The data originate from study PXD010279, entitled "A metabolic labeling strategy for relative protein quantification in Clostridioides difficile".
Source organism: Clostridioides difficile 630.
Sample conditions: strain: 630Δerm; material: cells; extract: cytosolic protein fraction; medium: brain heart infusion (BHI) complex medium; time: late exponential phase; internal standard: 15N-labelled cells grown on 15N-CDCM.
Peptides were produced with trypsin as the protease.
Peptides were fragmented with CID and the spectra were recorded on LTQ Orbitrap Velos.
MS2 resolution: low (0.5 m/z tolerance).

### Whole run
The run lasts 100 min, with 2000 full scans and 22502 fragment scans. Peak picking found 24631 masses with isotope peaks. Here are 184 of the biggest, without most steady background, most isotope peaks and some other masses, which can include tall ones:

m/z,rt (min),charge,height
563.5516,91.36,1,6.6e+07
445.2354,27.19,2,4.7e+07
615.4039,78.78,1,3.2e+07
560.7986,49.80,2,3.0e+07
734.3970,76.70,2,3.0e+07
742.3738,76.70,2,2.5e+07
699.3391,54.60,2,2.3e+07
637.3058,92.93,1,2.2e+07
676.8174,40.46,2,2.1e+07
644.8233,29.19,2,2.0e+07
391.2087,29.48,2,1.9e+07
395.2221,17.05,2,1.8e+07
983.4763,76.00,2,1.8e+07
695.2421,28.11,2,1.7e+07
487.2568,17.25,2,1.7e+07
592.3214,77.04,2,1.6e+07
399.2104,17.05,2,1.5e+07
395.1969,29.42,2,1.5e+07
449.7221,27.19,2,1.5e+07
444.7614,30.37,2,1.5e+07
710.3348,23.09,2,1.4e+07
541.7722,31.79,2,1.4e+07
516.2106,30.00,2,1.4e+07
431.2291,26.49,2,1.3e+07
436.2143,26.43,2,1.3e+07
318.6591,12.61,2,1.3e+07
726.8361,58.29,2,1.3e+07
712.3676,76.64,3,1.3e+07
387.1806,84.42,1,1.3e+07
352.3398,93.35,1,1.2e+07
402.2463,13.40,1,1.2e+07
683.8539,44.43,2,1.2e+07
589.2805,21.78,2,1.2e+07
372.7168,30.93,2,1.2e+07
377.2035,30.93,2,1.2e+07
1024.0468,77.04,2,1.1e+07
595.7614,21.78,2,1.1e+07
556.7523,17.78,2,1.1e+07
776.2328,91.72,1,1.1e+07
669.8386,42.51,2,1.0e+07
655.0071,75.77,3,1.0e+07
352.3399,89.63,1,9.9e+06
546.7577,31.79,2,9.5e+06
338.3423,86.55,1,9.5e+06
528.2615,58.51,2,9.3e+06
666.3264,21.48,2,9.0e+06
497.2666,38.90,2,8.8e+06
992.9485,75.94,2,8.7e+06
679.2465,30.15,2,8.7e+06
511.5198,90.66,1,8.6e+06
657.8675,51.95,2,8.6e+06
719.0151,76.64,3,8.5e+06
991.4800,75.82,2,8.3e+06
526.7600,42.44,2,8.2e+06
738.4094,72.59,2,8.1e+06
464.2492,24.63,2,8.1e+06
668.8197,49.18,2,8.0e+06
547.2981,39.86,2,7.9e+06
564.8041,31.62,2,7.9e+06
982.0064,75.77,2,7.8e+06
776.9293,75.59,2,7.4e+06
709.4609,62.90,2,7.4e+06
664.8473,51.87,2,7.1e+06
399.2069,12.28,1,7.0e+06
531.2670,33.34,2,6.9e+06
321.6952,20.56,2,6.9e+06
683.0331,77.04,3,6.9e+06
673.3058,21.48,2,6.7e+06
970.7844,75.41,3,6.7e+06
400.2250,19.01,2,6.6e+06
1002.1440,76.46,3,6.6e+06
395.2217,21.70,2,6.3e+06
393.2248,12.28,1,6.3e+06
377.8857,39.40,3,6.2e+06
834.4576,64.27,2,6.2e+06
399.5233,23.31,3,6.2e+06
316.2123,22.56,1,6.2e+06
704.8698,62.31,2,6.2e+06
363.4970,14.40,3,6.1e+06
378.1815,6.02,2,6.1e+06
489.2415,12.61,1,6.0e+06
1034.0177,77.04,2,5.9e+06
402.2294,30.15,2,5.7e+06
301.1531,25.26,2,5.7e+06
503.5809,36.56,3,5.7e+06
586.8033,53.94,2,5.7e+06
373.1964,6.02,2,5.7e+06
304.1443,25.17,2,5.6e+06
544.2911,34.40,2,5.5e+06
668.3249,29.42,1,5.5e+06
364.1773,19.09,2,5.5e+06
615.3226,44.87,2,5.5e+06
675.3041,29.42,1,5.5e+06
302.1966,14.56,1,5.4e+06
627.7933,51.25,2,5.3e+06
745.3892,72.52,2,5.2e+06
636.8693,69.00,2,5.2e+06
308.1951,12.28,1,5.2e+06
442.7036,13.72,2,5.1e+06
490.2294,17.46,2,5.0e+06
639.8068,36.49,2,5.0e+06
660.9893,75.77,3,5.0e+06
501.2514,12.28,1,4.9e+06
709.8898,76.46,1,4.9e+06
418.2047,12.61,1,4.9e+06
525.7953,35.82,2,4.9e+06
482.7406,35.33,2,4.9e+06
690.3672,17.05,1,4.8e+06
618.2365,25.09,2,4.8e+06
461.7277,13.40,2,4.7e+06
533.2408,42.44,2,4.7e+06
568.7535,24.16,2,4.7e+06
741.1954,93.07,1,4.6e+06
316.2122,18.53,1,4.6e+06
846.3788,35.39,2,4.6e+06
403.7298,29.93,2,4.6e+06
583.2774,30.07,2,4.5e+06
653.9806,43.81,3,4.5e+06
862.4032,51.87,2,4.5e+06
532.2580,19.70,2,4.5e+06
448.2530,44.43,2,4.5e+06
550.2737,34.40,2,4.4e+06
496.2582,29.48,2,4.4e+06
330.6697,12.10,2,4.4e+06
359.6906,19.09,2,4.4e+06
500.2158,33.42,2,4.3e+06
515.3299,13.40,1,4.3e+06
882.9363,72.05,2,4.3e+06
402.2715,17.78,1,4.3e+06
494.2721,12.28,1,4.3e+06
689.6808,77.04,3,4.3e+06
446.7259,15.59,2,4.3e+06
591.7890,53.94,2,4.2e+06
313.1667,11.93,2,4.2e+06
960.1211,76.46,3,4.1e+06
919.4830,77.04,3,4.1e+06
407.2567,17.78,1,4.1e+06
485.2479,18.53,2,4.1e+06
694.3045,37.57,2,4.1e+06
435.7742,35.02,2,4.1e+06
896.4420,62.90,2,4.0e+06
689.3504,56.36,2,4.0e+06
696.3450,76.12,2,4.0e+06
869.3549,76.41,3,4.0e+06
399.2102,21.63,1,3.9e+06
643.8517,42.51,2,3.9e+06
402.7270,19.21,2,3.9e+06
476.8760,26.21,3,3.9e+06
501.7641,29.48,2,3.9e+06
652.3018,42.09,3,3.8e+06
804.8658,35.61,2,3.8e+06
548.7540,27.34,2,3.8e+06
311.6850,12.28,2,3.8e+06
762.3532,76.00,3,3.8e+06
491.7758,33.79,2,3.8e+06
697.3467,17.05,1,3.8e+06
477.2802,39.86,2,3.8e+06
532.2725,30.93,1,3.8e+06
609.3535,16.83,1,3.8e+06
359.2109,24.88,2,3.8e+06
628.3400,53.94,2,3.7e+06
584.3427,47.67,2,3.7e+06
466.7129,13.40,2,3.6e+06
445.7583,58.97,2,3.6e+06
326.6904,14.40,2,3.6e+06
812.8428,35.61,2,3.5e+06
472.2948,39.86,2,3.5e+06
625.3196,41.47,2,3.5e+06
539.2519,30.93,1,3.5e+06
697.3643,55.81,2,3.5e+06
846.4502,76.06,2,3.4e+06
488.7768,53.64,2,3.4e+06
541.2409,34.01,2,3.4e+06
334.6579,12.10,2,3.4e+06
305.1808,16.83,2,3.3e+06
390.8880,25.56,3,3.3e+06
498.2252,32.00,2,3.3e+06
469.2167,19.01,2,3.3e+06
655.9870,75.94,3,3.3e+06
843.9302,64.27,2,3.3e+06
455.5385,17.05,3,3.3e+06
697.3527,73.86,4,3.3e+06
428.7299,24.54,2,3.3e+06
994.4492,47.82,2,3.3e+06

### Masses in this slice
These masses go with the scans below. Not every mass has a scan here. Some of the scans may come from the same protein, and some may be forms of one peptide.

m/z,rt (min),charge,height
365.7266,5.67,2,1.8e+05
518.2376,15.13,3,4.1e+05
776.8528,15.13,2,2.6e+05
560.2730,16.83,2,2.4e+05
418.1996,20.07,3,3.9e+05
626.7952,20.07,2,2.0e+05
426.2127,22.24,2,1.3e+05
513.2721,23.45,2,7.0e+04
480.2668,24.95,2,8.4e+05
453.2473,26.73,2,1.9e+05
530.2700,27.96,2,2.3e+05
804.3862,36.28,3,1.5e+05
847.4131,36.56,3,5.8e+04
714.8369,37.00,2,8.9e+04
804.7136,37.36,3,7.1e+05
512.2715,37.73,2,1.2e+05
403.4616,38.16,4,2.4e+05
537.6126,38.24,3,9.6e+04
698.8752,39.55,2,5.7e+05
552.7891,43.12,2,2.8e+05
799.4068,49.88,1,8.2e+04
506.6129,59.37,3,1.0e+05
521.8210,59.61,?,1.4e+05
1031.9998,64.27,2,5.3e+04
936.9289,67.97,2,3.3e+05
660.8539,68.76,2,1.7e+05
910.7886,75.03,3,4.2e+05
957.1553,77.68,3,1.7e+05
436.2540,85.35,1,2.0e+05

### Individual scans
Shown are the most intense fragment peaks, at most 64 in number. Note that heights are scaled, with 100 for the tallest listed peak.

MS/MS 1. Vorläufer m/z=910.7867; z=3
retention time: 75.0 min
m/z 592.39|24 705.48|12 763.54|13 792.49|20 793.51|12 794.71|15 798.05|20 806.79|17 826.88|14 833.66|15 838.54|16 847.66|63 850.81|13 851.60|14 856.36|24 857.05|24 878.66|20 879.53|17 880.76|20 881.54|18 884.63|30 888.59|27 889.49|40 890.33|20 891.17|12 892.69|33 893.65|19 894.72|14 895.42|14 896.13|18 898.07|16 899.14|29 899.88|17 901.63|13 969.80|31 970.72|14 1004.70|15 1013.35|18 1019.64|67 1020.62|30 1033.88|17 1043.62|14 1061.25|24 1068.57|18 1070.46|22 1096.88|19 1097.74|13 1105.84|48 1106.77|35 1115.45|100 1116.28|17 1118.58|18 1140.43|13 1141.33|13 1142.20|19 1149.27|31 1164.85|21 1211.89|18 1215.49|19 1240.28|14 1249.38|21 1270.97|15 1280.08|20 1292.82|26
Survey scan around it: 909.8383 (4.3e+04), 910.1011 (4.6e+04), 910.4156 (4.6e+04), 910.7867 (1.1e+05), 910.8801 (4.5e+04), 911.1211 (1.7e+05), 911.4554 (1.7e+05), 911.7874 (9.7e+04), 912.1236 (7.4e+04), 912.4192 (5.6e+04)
Fragment annotation:
y6	592.39
y7 +I	705.48
y8 +S	792.49
y10 +IN	1019.64
y11 +V	1118.58
y16^2	826.88
y17^2 +D	884.63
y21^2	1115.45
y22^2 +V	1164.85
b14^2	763.54
b15^2 +S	806.79
b16^2 +V	856.36
b21^2	1105.84
b22^2 +S	1149.27
b24^2 +SL	1249.38
b25^2 +S	1292.82
b8-NH3 or y9-NH3	889.49
y19^2 or b18^2	969.80
y10+i	1020.62
Rank 1: TAETVYQIGDGM[Oxidation]KDSVINSIASSLSK
Certainty: 0.99
Next best: none found

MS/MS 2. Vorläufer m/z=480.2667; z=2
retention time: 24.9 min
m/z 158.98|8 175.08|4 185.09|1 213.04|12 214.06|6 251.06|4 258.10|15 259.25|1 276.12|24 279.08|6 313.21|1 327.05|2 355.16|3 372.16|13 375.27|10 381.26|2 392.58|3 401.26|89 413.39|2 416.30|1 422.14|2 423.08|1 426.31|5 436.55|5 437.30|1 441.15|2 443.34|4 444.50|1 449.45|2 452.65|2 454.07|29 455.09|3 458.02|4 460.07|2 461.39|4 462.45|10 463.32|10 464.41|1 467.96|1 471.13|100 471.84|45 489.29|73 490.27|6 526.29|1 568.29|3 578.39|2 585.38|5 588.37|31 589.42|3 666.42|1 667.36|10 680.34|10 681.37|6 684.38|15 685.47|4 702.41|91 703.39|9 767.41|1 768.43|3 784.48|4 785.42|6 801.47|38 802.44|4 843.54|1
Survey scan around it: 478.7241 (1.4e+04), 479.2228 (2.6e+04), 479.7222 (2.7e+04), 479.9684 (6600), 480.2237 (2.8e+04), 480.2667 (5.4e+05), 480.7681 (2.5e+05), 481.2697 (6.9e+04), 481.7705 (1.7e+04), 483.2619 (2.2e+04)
Fragment annotation:
y1 +R	175.08
y2 +T	276.12
y3 +V	375.27
y4 +N	489.29
y5 +V	588.37
y6 +N	702.41
y7 +V	801.47
y7^2	401.26
b2 +SA	158.98
b3 +V	258.10
b4 +N	372.16
b6 +VN	585.38
b7 +V	684.38
b8 +T	785.42
y7-NH3	784.48
b4-NH3	355.16
b6-NH3	568.29
b7-NH3	667.36
b8-NH3	768.43
a5	443.34
prec-H2O^2	471.13
y4+i	490.27
y5+i	589.42
y6+i	703.39
y7+i	802.44
Rank 1: SAVNVNVTR
Certainty: 0.99
Next best: none found

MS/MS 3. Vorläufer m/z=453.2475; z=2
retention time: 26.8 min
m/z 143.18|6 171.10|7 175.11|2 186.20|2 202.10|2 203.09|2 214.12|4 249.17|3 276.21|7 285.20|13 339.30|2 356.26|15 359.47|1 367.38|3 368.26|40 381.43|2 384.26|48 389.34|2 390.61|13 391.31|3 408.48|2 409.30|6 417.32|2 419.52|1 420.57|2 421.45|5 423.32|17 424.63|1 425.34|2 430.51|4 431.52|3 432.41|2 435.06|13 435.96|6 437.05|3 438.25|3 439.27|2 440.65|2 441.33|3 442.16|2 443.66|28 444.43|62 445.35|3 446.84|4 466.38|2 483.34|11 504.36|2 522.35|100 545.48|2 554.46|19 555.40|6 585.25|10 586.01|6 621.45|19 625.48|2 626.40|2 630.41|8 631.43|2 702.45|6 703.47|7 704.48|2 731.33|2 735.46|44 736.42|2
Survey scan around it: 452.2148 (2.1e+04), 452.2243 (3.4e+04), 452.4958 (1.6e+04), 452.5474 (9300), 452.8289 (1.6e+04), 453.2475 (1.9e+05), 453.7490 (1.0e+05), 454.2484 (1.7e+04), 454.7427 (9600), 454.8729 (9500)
Fragment annotation:
y1 +R	175.11
y2 +T	276.21
y3 +M[Oxidation]	423.32
y4 +V	522.35
y5 +V	621.45
y6 +N	735.46
y6^2	368.26
b2 +GI	171.10
b3 +N	285.20
b4 +V	384.26
b5 +V	483.34
b6 +M[Oxidation]	630.41
b7 +T	731.33
a2	143.18
a4	356.26
a7	703.47
prec-H2O^2	444.43
b6+i	631.43
y6+i	736.42
Rank 1: GINVVM[Oxidation]TR
Certainty: 0.99
Next best: none found

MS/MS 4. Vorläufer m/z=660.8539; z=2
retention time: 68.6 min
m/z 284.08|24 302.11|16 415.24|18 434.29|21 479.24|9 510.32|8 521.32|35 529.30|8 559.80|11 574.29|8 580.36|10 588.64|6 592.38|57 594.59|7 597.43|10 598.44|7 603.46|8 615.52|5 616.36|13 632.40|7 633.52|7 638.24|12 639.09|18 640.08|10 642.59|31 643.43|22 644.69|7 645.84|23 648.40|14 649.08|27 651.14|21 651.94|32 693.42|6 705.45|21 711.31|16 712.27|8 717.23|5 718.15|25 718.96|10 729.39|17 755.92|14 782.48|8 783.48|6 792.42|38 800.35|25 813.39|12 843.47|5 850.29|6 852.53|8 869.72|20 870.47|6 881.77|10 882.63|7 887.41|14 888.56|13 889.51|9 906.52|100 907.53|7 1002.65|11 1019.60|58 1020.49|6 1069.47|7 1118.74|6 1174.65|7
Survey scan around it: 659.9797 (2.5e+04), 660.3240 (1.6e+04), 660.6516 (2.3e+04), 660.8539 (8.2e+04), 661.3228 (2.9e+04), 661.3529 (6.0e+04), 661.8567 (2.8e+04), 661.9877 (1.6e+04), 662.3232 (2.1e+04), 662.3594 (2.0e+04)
Against scan 1, this peptide measures about 1409.65 Da lighter. Recurring here: that scan's y6, y7, y8, y10 and y11.
Fragment annotation:
y4	434.29
y5 +S	521.32
y6 +A	592.38
y7 +I	705.45
y8 +S	792.42
y9 +N	906.52
y10 +I	1019.60
y10^2	510.32
y11 +V	1118.74
y11^2	559.80
y12^2 +S	603.46
b3 +DSV	302.11
b4 +I	415.24
b5 +N	529.30
b6 +S	616.36
b7 +I	729.39
b8 +A	800.35
b9 +S	887.41
b12 +SLS	1174.65
y6-H2O	574.29
b3-H2O	284.08
b7-H2O	711.31
b8-H2O	782.48
b11-H2O	1069.47
prec-H2O^2	651.94
b7-H2O+i	712.27
y9+i	907.53
y10+i	1020.49
Rank 1: DSVINSIASSLSK
Certainty: 0.99
Next best: none found

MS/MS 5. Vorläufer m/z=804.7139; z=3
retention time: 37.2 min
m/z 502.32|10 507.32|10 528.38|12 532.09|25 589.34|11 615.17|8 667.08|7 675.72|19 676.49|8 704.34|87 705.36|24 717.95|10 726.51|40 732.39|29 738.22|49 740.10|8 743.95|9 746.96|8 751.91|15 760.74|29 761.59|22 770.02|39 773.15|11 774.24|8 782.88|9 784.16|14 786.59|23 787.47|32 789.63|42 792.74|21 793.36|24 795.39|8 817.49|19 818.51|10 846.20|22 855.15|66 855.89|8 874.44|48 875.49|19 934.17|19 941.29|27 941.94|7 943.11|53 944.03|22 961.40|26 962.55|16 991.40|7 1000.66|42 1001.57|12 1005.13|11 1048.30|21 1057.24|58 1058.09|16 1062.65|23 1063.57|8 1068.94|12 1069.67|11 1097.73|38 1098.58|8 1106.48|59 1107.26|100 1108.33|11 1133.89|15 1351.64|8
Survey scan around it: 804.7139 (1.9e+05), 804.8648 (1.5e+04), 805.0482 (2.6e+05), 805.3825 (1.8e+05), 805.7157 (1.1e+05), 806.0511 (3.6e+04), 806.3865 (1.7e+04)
Fragment annotation:
y6	589.34
y7 +N[Deamidated]	704.34
y8 +L	817.49
y9 +G	874.44
y10 +S	961.40
y11 +T	1062.65
y21^2	943.11
y22^2 +D	1000.66
y23^2 +I	1057.24
y24^2 +V	1106.48
y24^3	738.22
b5	528.38
b15^2	675.72
b16^2 +T	726.51
b17^2 +S	770.02
b19^2 +GL	855.15
b21^2 +N[Deamidated]G	941.29
b23^2 +GA	1005.13
b24^2 +Q	1068.94
y22-H2O^2	991.40
b18-H2O^2	789.63
y5 or y11^2	532.09
y7+i	705.36
y8+i	818.51
y9+i	875.49
y10+i	962.55
y11+i	1063.57
Rank 1: TVVIDPGHGGSDSGATSGLN[Deamidated]GGAQEK
Certainty: 0.95
Next best: none found

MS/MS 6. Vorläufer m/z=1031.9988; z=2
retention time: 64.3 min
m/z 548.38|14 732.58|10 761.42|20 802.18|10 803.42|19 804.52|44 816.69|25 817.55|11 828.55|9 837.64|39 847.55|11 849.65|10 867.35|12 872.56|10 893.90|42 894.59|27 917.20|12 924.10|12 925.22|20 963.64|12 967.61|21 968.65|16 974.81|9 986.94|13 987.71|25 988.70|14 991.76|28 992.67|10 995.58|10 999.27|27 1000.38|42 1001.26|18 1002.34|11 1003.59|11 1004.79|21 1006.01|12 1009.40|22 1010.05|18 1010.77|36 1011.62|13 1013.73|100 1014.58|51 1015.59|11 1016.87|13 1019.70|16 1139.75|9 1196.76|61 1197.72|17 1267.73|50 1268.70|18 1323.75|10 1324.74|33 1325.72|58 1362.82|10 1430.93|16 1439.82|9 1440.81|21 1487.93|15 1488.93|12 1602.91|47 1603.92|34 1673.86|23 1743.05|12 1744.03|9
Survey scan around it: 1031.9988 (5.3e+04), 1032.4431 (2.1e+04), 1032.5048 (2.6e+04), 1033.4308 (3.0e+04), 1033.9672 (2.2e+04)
Fragment annotation:
y5	548.38
y7 +AL	732.58
y8 +D	847.55
y9 +Y	1010.77
y10 +E	1139.75
y11 +G	1196.76
y12 +A	1267.73
y13 +Y	1430.93
y14 +G	1487.93
y15 +N[Deamidated]	1602.91
y15^2	802.18
y16 +A	1673.86
y16^2	837.64
y17^2 +I	893.90
b16	1743.05
b8-H2O	849.65
y9+i	1011.62
y11+i	1197.72
y12+i	1268.70
y14+i	1488.93
y15+i	1603.92
b16+i	1744.03
Rank 1: IYIAN[Deamidated]GYAGEYDALNISSK
Certainty: 0.95
Next best: none found

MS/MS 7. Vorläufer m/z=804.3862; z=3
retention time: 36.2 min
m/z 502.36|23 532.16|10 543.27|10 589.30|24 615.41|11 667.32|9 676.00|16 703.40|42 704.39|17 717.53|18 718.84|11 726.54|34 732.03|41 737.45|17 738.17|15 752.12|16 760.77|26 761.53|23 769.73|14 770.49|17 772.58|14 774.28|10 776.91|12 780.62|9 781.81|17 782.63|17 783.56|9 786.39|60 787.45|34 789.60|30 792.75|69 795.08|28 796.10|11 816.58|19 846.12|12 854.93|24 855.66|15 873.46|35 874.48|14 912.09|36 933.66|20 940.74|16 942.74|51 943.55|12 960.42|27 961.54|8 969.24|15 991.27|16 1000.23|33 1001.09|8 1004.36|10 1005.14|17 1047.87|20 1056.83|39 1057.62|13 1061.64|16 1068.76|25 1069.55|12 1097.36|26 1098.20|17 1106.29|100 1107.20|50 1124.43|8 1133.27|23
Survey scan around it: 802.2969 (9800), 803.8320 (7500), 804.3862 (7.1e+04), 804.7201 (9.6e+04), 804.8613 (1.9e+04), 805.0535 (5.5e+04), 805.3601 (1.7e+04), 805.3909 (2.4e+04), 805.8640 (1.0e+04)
Against scan 5, this peptide measures about 0.98 Da lighter. Recurring here: scan 5's b16^2, b19^2, b24^2, y6, y21^2, y22^2, y23^2 and y24^2.
Fragment annotation:
y5	532.16
y6 +G	589.30
y7 +N	703.40
y8 +L	816.58
y9 +G	873.46
y10 +S	960.42
y11 +T	1061.64
y21^2	942.74
y22^2 +D	1000.23
y23^2 +I	1056.83
y24^2 +V	1106.29
b15^2	676.00
b16^2 +T	726.54
b19^2 +SGL	854.93
b20^2 +N	912.09
b21^2 +G	940.74
b22^2 +G	969.24
b24^2 +AQ	1068.76
b25^2 +E	1133.27
b10 or y21-H2O^2	933.66
y7+i	704.39
y9+i	874.48
y10+i	961.54
Rank 1: TVVIDPGHGGSDSGATSGLNGGAQEK
Certainty: 0.99
Next best: none found

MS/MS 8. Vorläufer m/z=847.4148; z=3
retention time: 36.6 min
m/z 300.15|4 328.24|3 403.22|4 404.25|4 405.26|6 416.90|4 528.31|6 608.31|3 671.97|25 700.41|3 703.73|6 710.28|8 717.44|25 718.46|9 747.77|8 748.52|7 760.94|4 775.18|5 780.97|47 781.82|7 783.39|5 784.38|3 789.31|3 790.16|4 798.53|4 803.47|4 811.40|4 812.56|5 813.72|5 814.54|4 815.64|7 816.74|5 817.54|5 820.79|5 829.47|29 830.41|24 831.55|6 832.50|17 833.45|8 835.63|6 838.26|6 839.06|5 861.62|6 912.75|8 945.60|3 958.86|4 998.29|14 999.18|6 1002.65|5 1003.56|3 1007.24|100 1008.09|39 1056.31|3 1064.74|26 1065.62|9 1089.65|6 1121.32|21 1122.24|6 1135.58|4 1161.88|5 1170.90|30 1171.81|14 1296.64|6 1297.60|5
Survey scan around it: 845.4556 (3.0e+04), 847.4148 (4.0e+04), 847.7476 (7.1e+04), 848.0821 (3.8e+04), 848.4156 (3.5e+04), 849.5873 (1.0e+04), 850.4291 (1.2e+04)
Compared with scan 5, this peptide measures about 128.10 Da heavier. Recurring here: scan 5's b5. Shifted by that mass, divided by the ion's charge: scan 5's y6 to 717.44 (y7 here), y7 to 832.50 (y8 here), y8 to 945.60 (y9 here), y10 to 1089.65 (y11 here), y21^2 to 1007.24 (y22^2 here).
Fragment annotation:
y3 +EKK	404.25
y7	717.44
y8 +N[Deamidated]	832.50
y9 +L	945.60
y11 +SG	1089.65
y19^2	861.62
y22^2 +PGH	1007.24
y22^3	671.97
y23^2 +D	1064.74
y24^2 +I	1121.32
y25^2 +V	1170.90
y25^3	780.97
b3 +TVV	300.15
b5 +ID	528.31
b12	1135.58
b18^2	798.53
y7-NH3	700.41
y22-H2O^2 or y22-NH3^2	998.29
y7+i	718.46
y8+i	833.45
Rank 1: TVVIDPGHGGSDSGATSGLN[Deamidated]GGAQEKK
Certainty: 0.90
Next best: none found

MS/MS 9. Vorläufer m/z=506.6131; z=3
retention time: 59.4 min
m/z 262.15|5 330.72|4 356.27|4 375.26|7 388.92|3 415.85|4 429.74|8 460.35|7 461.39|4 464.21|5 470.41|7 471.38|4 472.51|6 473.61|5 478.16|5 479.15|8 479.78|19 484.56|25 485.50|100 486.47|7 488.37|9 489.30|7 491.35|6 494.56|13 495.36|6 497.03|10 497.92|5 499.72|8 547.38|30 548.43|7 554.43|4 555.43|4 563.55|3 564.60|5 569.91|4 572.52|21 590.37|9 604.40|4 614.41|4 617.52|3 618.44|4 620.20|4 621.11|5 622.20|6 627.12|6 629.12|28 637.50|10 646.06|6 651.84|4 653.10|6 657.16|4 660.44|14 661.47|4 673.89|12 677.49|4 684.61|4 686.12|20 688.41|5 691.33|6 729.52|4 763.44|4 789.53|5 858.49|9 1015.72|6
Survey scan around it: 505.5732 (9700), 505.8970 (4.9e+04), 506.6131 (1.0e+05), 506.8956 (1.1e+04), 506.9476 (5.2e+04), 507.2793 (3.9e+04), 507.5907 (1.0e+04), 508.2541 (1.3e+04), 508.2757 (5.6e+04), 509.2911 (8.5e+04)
Fragment annotation:
y4	460.35
y5 +S	547.38
y6 +I	660.44
y6^2	330.72
y7 +E	789.53
y9 +PE	1015.72
y10^2 +K	572.52
y11^2 +L	629.12
y12^2 +N	686.12
b2 +M[Oxidation]N	262.15
b3 +L	375.26
b6 +KPE	729.52
b7 +E	858.49
b7^2	429.74
y5+i	548.43
y6+i	661.47
Rank 1: M[Oxidation]NLKPEEISSIIK
Certainty: 0.99
Next best: none found

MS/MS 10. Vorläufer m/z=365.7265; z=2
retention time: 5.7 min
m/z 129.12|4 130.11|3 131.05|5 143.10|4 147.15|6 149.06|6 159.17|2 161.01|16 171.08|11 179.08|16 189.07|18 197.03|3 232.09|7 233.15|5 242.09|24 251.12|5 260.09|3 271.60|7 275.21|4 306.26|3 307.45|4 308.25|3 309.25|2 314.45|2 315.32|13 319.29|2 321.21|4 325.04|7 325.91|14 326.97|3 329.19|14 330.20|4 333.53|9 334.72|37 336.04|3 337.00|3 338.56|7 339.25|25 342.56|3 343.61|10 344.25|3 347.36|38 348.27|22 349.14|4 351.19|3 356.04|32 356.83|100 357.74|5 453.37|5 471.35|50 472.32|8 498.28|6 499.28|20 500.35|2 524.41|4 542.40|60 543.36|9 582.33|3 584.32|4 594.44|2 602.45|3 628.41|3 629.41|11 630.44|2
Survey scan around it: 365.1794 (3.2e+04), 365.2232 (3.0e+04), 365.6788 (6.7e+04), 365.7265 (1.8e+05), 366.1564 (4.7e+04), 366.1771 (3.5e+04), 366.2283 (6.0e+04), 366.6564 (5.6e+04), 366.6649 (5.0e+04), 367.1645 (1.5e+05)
Fragment annotation:
y1 +K	147.15
y2 +K	275.21
y4 +PV	471.35
y5 +A	542.40
y6 +S	629.41
y6^2	315.32
b2 +TS	189.07
b3 +A	260.09
b6 +PVK	584.32
y1-H2O	129.12
b2-H2O	171.08
b3-H2O	242.09
b4-H2O	339.25
a2	161.01
a3	232.09
a4	329.19
prec-H2O^2	356.83
y4+i	472.32
y5+i	543.36
y6+i	630.44
Rank 1: TSAPVKK
Certainty: 0.99
Next best: none found

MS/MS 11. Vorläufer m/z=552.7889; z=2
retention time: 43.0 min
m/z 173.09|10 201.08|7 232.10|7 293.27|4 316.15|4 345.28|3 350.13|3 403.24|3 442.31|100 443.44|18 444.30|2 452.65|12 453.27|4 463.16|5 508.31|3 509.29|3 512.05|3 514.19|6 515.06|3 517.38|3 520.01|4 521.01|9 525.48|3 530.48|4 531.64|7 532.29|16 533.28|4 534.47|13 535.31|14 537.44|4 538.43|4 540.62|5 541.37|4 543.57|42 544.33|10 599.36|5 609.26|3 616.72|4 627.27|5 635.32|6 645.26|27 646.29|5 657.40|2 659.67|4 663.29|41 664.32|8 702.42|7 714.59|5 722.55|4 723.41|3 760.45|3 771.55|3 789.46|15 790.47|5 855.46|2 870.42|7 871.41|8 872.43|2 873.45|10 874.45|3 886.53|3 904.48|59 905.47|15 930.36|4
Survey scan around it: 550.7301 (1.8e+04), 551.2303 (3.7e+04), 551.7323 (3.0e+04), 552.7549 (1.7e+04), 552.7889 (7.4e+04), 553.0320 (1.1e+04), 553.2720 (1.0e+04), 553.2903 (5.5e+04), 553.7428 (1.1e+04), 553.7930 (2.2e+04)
Fragment annotation:
y2 +GR	232.10
y3 +I	345.28
y4 +P	442.31
y6 +M[Oxidation]I	702.42
y7 +S	789.46
y8 +D	904.48
y8^2	452.65
y9^2 +I	509.29
b2 +SI	201.08
b3 +D	316.15
b4 +S	403.24
b6 +M[Oxidation]I	663.29
b7 +P	760.45
b8 +I	873.45
y8-H2O	886.53
b5-H2O	532.29
b6-H2O	645.26
b8-H2O	855.46
a2	173.09
a6	635.32
prec-H2O^2	543.57
y4+i	443.44
b5-H2O+i	533.28
b6-H2O+i	646.29
b6+i	664.32
y7+i	790.47
b8+i	874.45
y8+i	905.47
Rank 1: SIDSM[Oxidation]IPIGR
Certainty: 0.99
Next best: none found

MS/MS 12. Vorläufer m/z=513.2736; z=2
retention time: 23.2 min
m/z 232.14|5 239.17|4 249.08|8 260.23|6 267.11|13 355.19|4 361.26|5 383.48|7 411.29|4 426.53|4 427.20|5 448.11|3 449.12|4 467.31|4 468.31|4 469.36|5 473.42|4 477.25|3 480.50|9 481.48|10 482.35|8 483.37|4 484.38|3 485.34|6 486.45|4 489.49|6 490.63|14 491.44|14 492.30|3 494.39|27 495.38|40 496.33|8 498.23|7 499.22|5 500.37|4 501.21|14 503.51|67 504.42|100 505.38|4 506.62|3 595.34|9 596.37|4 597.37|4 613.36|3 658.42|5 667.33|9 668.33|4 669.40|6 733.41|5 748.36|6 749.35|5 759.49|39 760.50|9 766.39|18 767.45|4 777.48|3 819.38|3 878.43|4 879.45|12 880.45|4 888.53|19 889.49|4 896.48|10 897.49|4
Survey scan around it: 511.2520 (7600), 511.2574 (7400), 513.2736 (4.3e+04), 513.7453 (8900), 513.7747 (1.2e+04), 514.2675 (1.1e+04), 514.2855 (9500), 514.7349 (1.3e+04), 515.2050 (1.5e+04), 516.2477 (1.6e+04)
Fragment annotation:
y2 +IK	260.23
y4 +NV	473.42
y6 +NA	658.42
y7 +T	759.49
y8 +E	888.53
b2 +HE	267.11
b6	667.33
b7 +V	766.39
b8 +I	879.45
b2-H2O	249.08
b7-H2O	748.36
a2	239.17
prec-H2O^2	504.42
b6+i	668.33
y7+i	760.50
b7+i	767.45
b8+i	880.45
y8+i	889.49
Rank 1: HETNANVIK
Certainty: 0.99
Next best: none found

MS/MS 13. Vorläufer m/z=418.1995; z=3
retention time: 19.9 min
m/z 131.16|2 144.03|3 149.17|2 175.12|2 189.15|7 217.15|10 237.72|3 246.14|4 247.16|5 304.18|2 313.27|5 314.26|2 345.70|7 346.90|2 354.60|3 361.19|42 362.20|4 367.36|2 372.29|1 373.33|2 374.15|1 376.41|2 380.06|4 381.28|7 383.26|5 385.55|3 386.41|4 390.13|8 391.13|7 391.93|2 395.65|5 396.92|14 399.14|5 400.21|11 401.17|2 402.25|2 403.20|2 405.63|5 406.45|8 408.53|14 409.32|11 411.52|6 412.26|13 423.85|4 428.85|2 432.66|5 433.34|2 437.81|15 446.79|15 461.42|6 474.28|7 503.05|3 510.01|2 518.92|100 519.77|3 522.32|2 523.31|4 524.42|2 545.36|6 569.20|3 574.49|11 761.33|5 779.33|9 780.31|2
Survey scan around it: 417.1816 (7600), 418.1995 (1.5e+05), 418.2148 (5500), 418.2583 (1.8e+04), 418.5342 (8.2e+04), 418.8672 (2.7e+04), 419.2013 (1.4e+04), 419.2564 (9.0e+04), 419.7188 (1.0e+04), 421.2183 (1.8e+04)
Fragment annotation:
y1 +R	175.12
y3 +GE	361.19
y4 +L	474.28
y5 +A	545.36
y8^2 +KTM[Oxidation]	461.42
y9^2 +D	518.92
b2 +DT	217.15
b7	779.33
b7^2	390.13
b8^2 +L	446.79
b7-H2O	761.33
b8-H2O^2	437.81
a2	189.15
prec-H2O^3	412.26
y3+i	362.20
b7+i	780.31
Rank 1: DTDKTM[Oxidation]ALGER
Certainty: 0.99
Next best: none found

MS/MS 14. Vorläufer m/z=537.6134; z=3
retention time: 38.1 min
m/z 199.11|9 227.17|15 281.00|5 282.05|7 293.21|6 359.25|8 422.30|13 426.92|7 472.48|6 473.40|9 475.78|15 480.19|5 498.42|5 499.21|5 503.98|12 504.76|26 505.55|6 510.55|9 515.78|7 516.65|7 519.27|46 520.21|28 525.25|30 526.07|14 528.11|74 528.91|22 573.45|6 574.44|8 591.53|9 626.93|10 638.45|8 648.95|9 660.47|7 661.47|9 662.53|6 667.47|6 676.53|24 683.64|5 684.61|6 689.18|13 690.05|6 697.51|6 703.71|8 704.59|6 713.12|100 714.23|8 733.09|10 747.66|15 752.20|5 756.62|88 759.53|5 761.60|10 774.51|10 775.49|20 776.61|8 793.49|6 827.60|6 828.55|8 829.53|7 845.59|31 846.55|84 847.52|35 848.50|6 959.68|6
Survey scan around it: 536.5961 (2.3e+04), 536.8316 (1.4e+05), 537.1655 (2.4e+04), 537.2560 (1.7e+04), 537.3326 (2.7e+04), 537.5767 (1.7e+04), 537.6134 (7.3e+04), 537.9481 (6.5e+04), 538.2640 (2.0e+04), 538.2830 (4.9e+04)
Fragment annotation:
y3 +VIK	359.25
y4 +N	473.40
y7 +TNA	759.53
y10^2 +RHE	591.53
y11^2 +D	648.95
y12^2 +A	684.61
y13^2 +G	713.12
y13^3	475.78
y14^2 +S	756.62
b12^2	626.93
b13^2 +V	676.53
b14^2 +I	733.09
b10-H2O^2	525.25
Rank 1: VSGADRHETNANVIK
Certainty: 0.99
Next best: none found

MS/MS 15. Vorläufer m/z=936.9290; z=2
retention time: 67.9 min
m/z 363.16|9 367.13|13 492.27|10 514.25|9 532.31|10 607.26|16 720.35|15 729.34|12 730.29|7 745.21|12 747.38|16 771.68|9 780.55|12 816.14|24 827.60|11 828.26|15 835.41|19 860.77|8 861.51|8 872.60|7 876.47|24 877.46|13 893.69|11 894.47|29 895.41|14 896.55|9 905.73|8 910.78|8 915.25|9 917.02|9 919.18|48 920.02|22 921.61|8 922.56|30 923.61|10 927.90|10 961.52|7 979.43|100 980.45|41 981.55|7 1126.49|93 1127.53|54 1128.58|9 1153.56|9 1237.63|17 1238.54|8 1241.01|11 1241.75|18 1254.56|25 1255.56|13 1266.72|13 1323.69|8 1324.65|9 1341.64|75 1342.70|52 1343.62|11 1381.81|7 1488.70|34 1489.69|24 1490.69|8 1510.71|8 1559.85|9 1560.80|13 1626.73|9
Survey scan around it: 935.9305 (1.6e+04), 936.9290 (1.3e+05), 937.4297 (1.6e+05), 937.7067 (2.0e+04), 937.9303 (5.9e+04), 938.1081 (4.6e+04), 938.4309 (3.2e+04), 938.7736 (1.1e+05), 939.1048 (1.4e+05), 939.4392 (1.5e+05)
Fragment annotation:
y3 +DTK	363.16
y4 +E	492.27
y5 +D	607.26
y6 +L	720.35
y7 +D	835.41
y8 +S	922.56
y9 +G	979.43
y10 +F	1126.49
y11 +Q	1254.56
y12 +S	1341.64
y13 +F	1488.70
y14 +A	1559.85
y14^2	780.55
y15^2 +A	816.14
y16^2 +L	872.60
b5	532.31
b7 +SQ	747.38
b8 +F	894.47
b11 +GSD	1153.56
b12 +L	1266.72
b13 +D	1381.81
b14 +E	1510.71
y9-H2O	961.52
b4-H2O	367.13
b5-H2O	514.25
b7-H2O	729.34
b8-H2O	876.47
prec-H2O^2	927.90
b8+i	895.41
y8+i	923.61
y9+i	980.45
y10+i	1127.53
y11+i	1255.56
y12+i	1342.70
y13+i	1489.69
Rank 1: ELAAFSQFGSDLDEDTK
Certainty: 0.99
Next best: none found

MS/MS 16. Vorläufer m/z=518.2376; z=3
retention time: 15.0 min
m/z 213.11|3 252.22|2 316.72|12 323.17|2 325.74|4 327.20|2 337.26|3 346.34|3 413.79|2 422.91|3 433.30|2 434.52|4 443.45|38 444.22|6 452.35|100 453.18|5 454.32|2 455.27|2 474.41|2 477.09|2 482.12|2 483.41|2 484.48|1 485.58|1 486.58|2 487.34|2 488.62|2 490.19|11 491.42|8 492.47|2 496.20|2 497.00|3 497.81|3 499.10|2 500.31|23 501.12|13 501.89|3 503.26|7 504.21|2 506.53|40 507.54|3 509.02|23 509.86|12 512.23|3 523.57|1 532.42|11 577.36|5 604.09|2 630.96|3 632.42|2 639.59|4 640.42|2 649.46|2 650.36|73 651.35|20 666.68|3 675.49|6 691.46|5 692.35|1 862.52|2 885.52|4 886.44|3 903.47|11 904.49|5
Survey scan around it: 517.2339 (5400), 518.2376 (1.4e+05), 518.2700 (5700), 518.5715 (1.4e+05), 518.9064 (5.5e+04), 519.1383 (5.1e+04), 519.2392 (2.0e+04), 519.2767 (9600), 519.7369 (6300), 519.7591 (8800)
Fragment annotation:
y6	490.19
y7 +S	577.36
y8 +N	691.46
y10 +PD	903.47
y10^2	452.35
b6	650.36
b6^2	325.74
b8 +PD	862.52
b10^2 +NS	532.42
b14^2	675.49
y10-H2O^2	443.45
b5-H2O	503.26
b6-H2O	632.42
b6-H2O^2	316.72
b5-H2O+i	504.21
y8+i	692.35
y10+i	904.49
Rank 1: HNAPTEPDNSGSAAGK
Certainty: 0.99
Next best: none found

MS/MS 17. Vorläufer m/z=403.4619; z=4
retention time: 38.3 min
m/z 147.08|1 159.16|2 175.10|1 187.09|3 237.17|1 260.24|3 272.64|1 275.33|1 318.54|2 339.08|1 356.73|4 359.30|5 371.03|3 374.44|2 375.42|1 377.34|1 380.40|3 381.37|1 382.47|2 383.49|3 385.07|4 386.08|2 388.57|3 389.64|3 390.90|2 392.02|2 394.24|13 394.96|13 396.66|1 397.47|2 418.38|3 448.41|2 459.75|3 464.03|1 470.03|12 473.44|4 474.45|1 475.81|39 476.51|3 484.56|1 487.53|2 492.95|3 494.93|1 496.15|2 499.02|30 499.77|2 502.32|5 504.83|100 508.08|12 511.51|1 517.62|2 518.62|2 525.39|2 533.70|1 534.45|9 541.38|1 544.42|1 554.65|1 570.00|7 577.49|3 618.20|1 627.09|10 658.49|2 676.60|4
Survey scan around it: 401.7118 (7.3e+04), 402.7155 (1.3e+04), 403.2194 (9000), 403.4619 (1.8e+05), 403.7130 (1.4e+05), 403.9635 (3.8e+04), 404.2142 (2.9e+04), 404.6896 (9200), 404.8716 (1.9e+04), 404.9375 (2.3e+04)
The same neutral mass as scan 14, at another charge and at about the same time. Shared peaks include scan 14's b12^2, y3, y4 and y13^3.
Fragment annotation:
y2 +IK	260.24
y3 +V	359.30
y4 +N	473.44
y6 +NA	658.49
y10^3	394.96
y13^3 +GAD	475.81
y14^3 +S	504.83
b2 +VS	187.09
b10^2	534.45
b11^2 +A	570.00
b12^2 +N	627.09
y4+i	474.45
Rank 1: VSGADRHETNANVIK
Certainty: 0.99
Next best: none found

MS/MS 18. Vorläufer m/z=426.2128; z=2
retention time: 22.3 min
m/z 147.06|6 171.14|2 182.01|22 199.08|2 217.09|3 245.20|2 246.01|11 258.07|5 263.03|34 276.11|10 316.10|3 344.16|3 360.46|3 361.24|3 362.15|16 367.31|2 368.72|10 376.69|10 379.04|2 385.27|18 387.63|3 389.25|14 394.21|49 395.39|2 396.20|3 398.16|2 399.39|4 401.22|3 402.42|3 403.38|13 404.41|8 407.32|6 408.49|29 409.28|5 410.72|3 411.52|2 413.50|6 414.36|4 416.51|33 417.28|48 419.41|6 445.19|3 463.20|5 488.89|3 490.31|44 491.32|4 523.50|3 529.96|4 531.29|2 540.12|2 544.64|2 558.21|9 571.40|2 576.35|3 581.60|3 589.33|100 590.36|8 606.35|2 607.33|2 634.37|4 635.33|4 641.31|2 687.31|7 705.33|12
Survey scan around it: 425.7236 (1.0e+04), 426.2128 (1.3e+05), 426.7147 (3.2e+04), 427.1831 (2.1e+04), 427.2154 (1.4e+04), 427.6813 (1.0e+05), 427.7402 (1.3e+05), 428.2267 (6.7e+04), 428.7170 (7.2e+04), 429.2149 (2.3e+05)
Fragment annotation:
y1 +K	147.06
y2 +E	276.11
y3 +I	389.25
y4 +T	490.31
y5 +V	589.33
y6^2 +M[Oxidation]	368.72
b2 +DM[Oxidation]	263.03
b3 +V	362.15
b4 +T	463.20
b5 +I	576.35
b6 +E	705.33
y5-H2O	571.40
b3-H2O	344.16
b4-H2O	445.19
b5-H2O	558.21
b6-H2O	687.31
b2-NH3 or y4^2	246.01
prec-H2O^2	417.28
y4+i	491.32
y5+i	590.36
Rank 1: DM[Oxidation]VTIEK
Certainty: 0.99
Next best: none found

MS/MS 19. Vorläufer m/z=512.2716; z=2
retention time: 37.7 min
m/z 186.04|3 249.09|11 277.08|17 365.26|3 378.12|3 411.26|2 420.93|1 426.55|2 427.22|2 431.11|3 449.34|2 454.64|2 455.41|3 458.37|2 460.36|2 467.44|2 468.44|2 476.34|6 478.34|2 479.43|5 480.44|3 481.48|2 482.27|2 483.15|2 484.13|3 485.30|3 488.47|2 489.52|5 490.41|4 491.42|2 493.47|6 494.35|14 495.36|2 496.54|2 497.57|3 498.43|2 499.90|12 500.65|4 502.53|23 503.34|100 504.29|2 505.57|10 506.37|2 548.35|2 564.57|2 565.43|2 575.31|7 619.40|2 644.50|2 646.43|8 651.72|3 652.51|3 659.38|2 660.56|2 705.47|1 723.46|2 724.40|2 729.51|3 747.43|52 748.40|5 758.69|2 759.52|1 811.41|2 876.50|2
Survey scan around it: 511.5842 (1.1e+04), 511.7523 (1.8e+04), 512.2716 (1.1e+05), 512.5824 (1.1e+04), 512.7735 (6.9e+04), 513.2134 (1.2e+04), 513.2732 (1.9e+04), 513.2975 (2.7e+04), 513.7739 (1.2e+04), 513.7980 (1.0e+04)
Fragment annotation:
y4	476.34
y5 +V	575.31
y6 +A	646.43
y7 +T	747.43
y8 +E	876.50
b2 +FE	277.08
b3 +T	378.12
b4-H2O	431.11
a2	249.09
prec-H2O^2	503.34
y7+i	748.40
Rank 1: FETAVEISK
Certainty: 0.99
Next best: none found

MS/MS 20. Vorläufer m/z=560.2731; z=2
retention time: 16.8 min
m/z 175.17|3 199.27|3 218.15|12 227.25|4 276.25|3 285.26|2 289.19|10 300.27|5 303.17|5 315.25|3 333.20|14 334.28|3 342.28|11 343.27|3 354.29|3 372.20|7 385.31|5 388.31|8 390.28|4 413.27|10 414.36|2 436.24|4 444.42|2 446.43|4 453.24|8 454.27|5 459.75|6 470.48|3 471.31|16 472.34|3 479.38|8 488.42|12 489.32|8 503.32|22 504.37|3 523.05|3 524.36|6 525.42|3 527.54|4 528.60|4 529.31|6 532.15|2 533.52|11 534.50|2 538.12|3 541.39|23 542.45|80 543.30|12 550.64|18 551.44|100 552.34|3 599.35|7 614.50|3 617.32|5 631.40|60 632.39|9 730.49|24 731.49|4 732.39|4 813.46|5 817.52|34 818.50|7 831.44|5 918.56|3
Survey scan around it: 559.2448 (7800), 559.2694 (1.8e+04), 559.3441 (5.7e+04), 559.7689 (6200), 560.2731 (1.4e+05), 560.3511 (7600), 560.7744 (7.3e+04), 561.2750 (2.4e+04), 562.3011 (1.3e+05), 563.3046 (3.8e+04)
Fragment annotation:
y1 +R	175.17
y2 +N	289.19
y3 +V	388.31
y4 +D	503.32
y5 +Q	631.40
y6 +V	730.49
y7 +S	817.52
y8 +T	918.56
y9^2 +G	488.42
b4	303.17
b5 +S	390.28
b6 +V	489.32
b7 +Q	617.32
b8 +D	732.39
b9 +V	831.44
b4-H2O	285.26
b5-H2O	372.20
b6-H2O	471.31
b7-H2O	599.35
b9-H2O	813.46
prec-H2O^2	551.44
b6-H2O+i	472.34
y4+i	504.37
y5+i	632.39
y6+i	731.49
y7+i	818.50
Rank 1: GSGTSVQDVNR
Certainty: 0.99
Next best: none found

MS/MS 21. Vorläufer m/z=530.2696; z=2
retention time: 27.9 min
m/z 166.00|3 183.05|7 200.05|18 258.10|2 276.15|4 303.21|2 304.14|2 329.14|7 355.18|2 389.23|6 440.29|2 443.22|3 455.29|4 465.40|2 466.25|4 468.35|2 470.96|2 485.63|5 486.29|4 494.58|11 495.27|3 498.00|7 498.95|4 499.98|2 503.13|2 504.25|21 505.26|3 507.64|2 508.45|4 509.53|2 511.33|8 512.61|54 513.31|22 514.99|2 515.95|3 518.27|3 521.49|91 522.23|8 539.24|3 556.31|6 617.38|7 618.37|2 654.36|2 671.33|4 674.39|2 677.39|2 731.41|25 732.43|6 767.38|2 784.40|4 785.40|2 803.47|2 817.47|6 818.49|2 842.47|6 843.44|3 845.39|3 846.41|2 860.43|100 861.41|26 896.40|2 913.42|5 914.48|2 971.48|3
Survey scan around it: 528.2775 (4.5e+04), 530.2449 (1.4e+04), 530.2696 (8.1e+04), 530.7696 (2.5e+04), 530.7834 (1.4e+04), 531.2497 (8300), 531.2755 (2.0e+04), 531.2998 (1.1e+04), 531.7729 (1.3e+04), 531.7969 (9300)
Fragment annotation:
y2 +EK	276.15
y3 +L	389.23
y4 +D	504.25
y5 +I	617.38
y6 +N	731.41
y7 +E	860.43
y8^2 +Q	494.58
b2 +AQ	200.05
b3 +E	329.14
b4 +N	443.22
b5 +I	556.31
b6 +D	671.33
b7 +L	784.40
b8 +E	913.42
y2-H2O	258.10
y4-H2O	486.29
y7-H2O	842.47
y8-NH3	971.48
b2-NH3	183.05
b5-NH3	539.24
b7-NH3	767.38
b8-NH3	896.40
prec-H2O^2	521.49
prec-NH3^2	522.23
y4+i	505.26
y5+i	618.37
y6+i	732.43
b7+i	785.40
y7+i	861.41
b8+i	914.48
Rank 1: AQENIDLEK
Certainty: 0.99
Next best: none found

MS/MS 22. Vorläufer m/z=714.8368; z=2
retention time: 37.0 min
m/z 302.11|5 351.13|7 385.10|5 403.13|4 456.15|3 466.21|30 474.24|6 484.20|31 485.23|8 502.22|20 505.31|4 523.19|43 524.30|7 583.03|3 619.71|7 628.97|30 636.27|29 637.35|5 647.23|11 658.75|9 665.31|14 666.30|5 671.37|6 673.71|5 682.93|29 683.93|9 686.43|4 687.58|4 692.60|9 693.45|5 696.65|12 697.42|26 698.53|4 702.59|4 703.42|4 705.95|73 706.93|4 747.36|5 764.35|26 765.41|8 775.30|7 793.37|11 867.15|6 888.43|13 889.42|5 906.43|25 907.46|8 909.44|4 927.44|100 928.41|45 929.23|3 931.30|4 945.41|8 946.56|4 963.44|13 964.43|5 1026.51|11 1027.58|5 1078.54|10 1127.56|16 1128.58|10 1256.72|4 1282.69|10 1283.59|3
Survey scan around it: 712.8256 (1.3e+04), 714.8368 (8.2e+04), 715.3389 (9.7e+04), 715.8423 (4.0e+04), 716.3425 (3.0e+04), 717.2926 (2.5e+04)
Fragment annotation:
y3 +GM[Oxidation]K	351.13
y4 +D	466.21
y5 +G	523.19
y6 +I	636.27
y7 +Q	764.35
y8 +Y	927.44
y9 +V	1026.51
y10 +T	1127.56
y11 +E	1256.72
y11^2	628.97
b3 +TAE	302.11
b4 +T	403.13
b5 +V	502.22
b6 +Y	665.31
b7 +Q	793.37
b8 +I	906.43
b9 +G	963.44
b10 +D	1078.54
b12 +GM[Oxidation]	1282.69
y7-NH3	747.36
y8-H2O	909.44
b4-H2O	385.10
b5-H2O	484.20
b6-H2O	647.23
b7-H2O	775.30
b8-H2O	888.43
b9-H2O	945.41
a5	474.24
prec-H2O^2	705.95
y5+i	524.30
b6+i	666.30
b8+i	907.46
y8+i	928.41
b9+i	964.43
y9+i	1027.58
y10+i	1128.58
b12+i	1283.59
Rank 1: TAETVYQIGDGM[Oxidation]K
Certainty: 0.99
Next best: none found

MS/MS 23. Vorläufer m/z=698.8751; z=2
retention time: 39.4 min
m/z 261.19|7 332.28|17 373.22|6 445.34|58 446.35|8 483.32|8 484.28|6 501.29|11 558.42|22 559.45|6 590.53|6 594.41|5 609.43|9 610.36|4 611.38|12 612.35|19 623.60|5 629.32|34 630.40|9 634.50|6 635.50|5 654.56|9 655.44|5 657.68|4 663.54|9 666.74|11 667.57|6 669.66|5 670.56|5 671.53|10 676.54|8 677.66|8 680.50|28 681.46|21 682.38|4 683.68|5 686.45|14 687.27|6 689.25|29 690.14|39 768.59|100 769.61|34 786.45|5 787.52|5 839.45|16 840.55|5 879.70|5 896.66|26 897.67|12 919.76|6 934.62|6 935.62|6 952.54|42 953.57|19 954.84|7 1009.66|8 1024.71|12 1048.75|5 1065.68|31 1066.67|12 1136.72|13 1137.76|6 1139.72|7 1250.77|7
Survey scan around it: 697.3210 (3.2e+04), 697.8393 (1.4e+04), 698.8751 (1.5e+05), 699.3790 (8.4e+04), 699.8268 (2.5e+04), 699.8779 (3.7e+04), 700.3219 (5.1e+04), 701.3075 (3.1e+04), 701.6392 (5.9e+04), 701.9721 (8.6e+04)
Fragment annotation:
y2 +NK	261.19
y3 +A	332.28
y4 +L	445.34
y5 +I	558.42
y6 +I	671.53
y7 +P	768.59
y8 +Q	896.66
y9 +Q	1024.71
y10 +D	1139.72
y12^2 +GE	663.54
b4	373.22
b5 +Q	501.29
b6 +Q	629.32
b8 +PI	839.45
b9 +I	952.54
b10 +L	1065.68
b11 +A	1136.72
y8-NH3	879.70
b5-H2O	483.32
b6-H2O	611.38
b6-NH3	612.35
b9-H2O	934.62
b9-NH3	935.62
b10-NH3	1048.75
y12-H2O^2 or y6-NH3	654.56
prec-H2O^2	690.14
y4+i	446.35
y5+i	559.45
b6+i	630.40
y7+i	769.61
b8+i	840.55
y8+i	897.67
b9+i	953.57
b10+i	1066.67
b11+i	1137.76
Rank 1: AGEDQQPIILANK
Certainty: 0.99
Next best: none found

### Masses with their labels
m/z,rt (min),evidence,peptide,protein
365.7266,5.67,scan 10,TSAPVKK,cwp6
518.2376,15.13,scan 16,HNAPTEPDNSGSAAGK,cwp6
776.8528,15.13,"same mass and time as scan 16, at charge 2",HNAPTEPDNSGSAAGK,cwp6
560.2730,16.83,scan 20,GSGTSVQDVNR,ffh
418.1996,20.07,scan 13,DTDKTM[Oxidation]ALGER,cwp6
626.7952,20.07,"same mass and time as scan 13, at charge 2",DTDKTM[Oxidation]ALGER,cwp6
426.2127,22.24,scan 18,DM[Oxidation]VTIEK,dapH
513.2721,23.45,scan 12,HETNANVIK,cwp6
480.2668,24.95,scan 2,SAVNVNVTR,cwp6
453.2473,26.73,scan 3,GINVVM[Oxidation]TR,cwp6
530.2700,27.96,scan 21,AQENIDLEK,ffh
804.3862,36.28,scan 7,TVVIDPGHGGSDSGATSGLNGGAQEK,cwp6
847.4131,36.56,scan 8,TVVIDPGHGGSDSGATSGLN[Deamidated]GGAQEKK,cwp6
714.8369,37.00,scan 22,TAETVYQIGDGM[Oxidation]K,cwp6
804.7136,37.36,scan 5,TVVIDPGHGGSDSGATSGLN[Deamidated]GGAQEK,cwp6
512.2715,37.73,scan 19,FETAVEISK,cwp6
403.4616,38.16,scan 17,VSGADRHETNANVIK,cwp6
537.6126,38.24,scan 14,VSGADRHETNANVIK,cwp6
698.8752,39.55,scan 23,AGEDQQPIILANK,cwp6
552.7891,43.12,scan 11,SIDSM[Oxidation]IPIGR,atpA
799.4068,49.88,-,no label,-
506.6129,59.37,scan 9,M[Oxidation]NLKPEEISSIIK,atpA
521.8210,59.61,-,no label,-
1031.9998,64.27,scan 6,IYIAN[Deamidated]GYAGEYDALNISSK,cwp6
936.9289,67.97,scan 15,ELAAFSQFGSDLDEDTK,atpA
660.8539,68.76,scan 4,DSVINSIASSLSK,cwp6
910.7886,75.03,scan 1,TAETVYQIGDGM[Oxidation]KDSVINSIASSLSK,cwp6
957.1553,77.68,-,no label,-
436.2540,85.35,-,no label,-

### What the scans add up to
- Scans 1, 2, 3, 4, 5, 6, 7, 8, 10, 12, 13, 14, 16, 17, 19, 22 and 23: 15 peptides of N-acetylmuramoyl-L-alanine amidase,autolysin cwp6 (cwp6, Q183L9). These scans cover residues 165-171, 178-186, 264-272, 298-329, 378-392, 448-516 and 533-551 of its 675 residues.
- Scans 9, 11 and 15: 3 peptides of ATP synthase subunit alpha (atpA, Q180W8). These scans cover residues 1-13, 152-161 and 391-407 of its 500 residues.
- Scans 20 and 21: 2 peptides of Signal recognition particle protein (ffh, Q18BB4). These scans cover residues 307-315 and 405-415 of its 450 residues.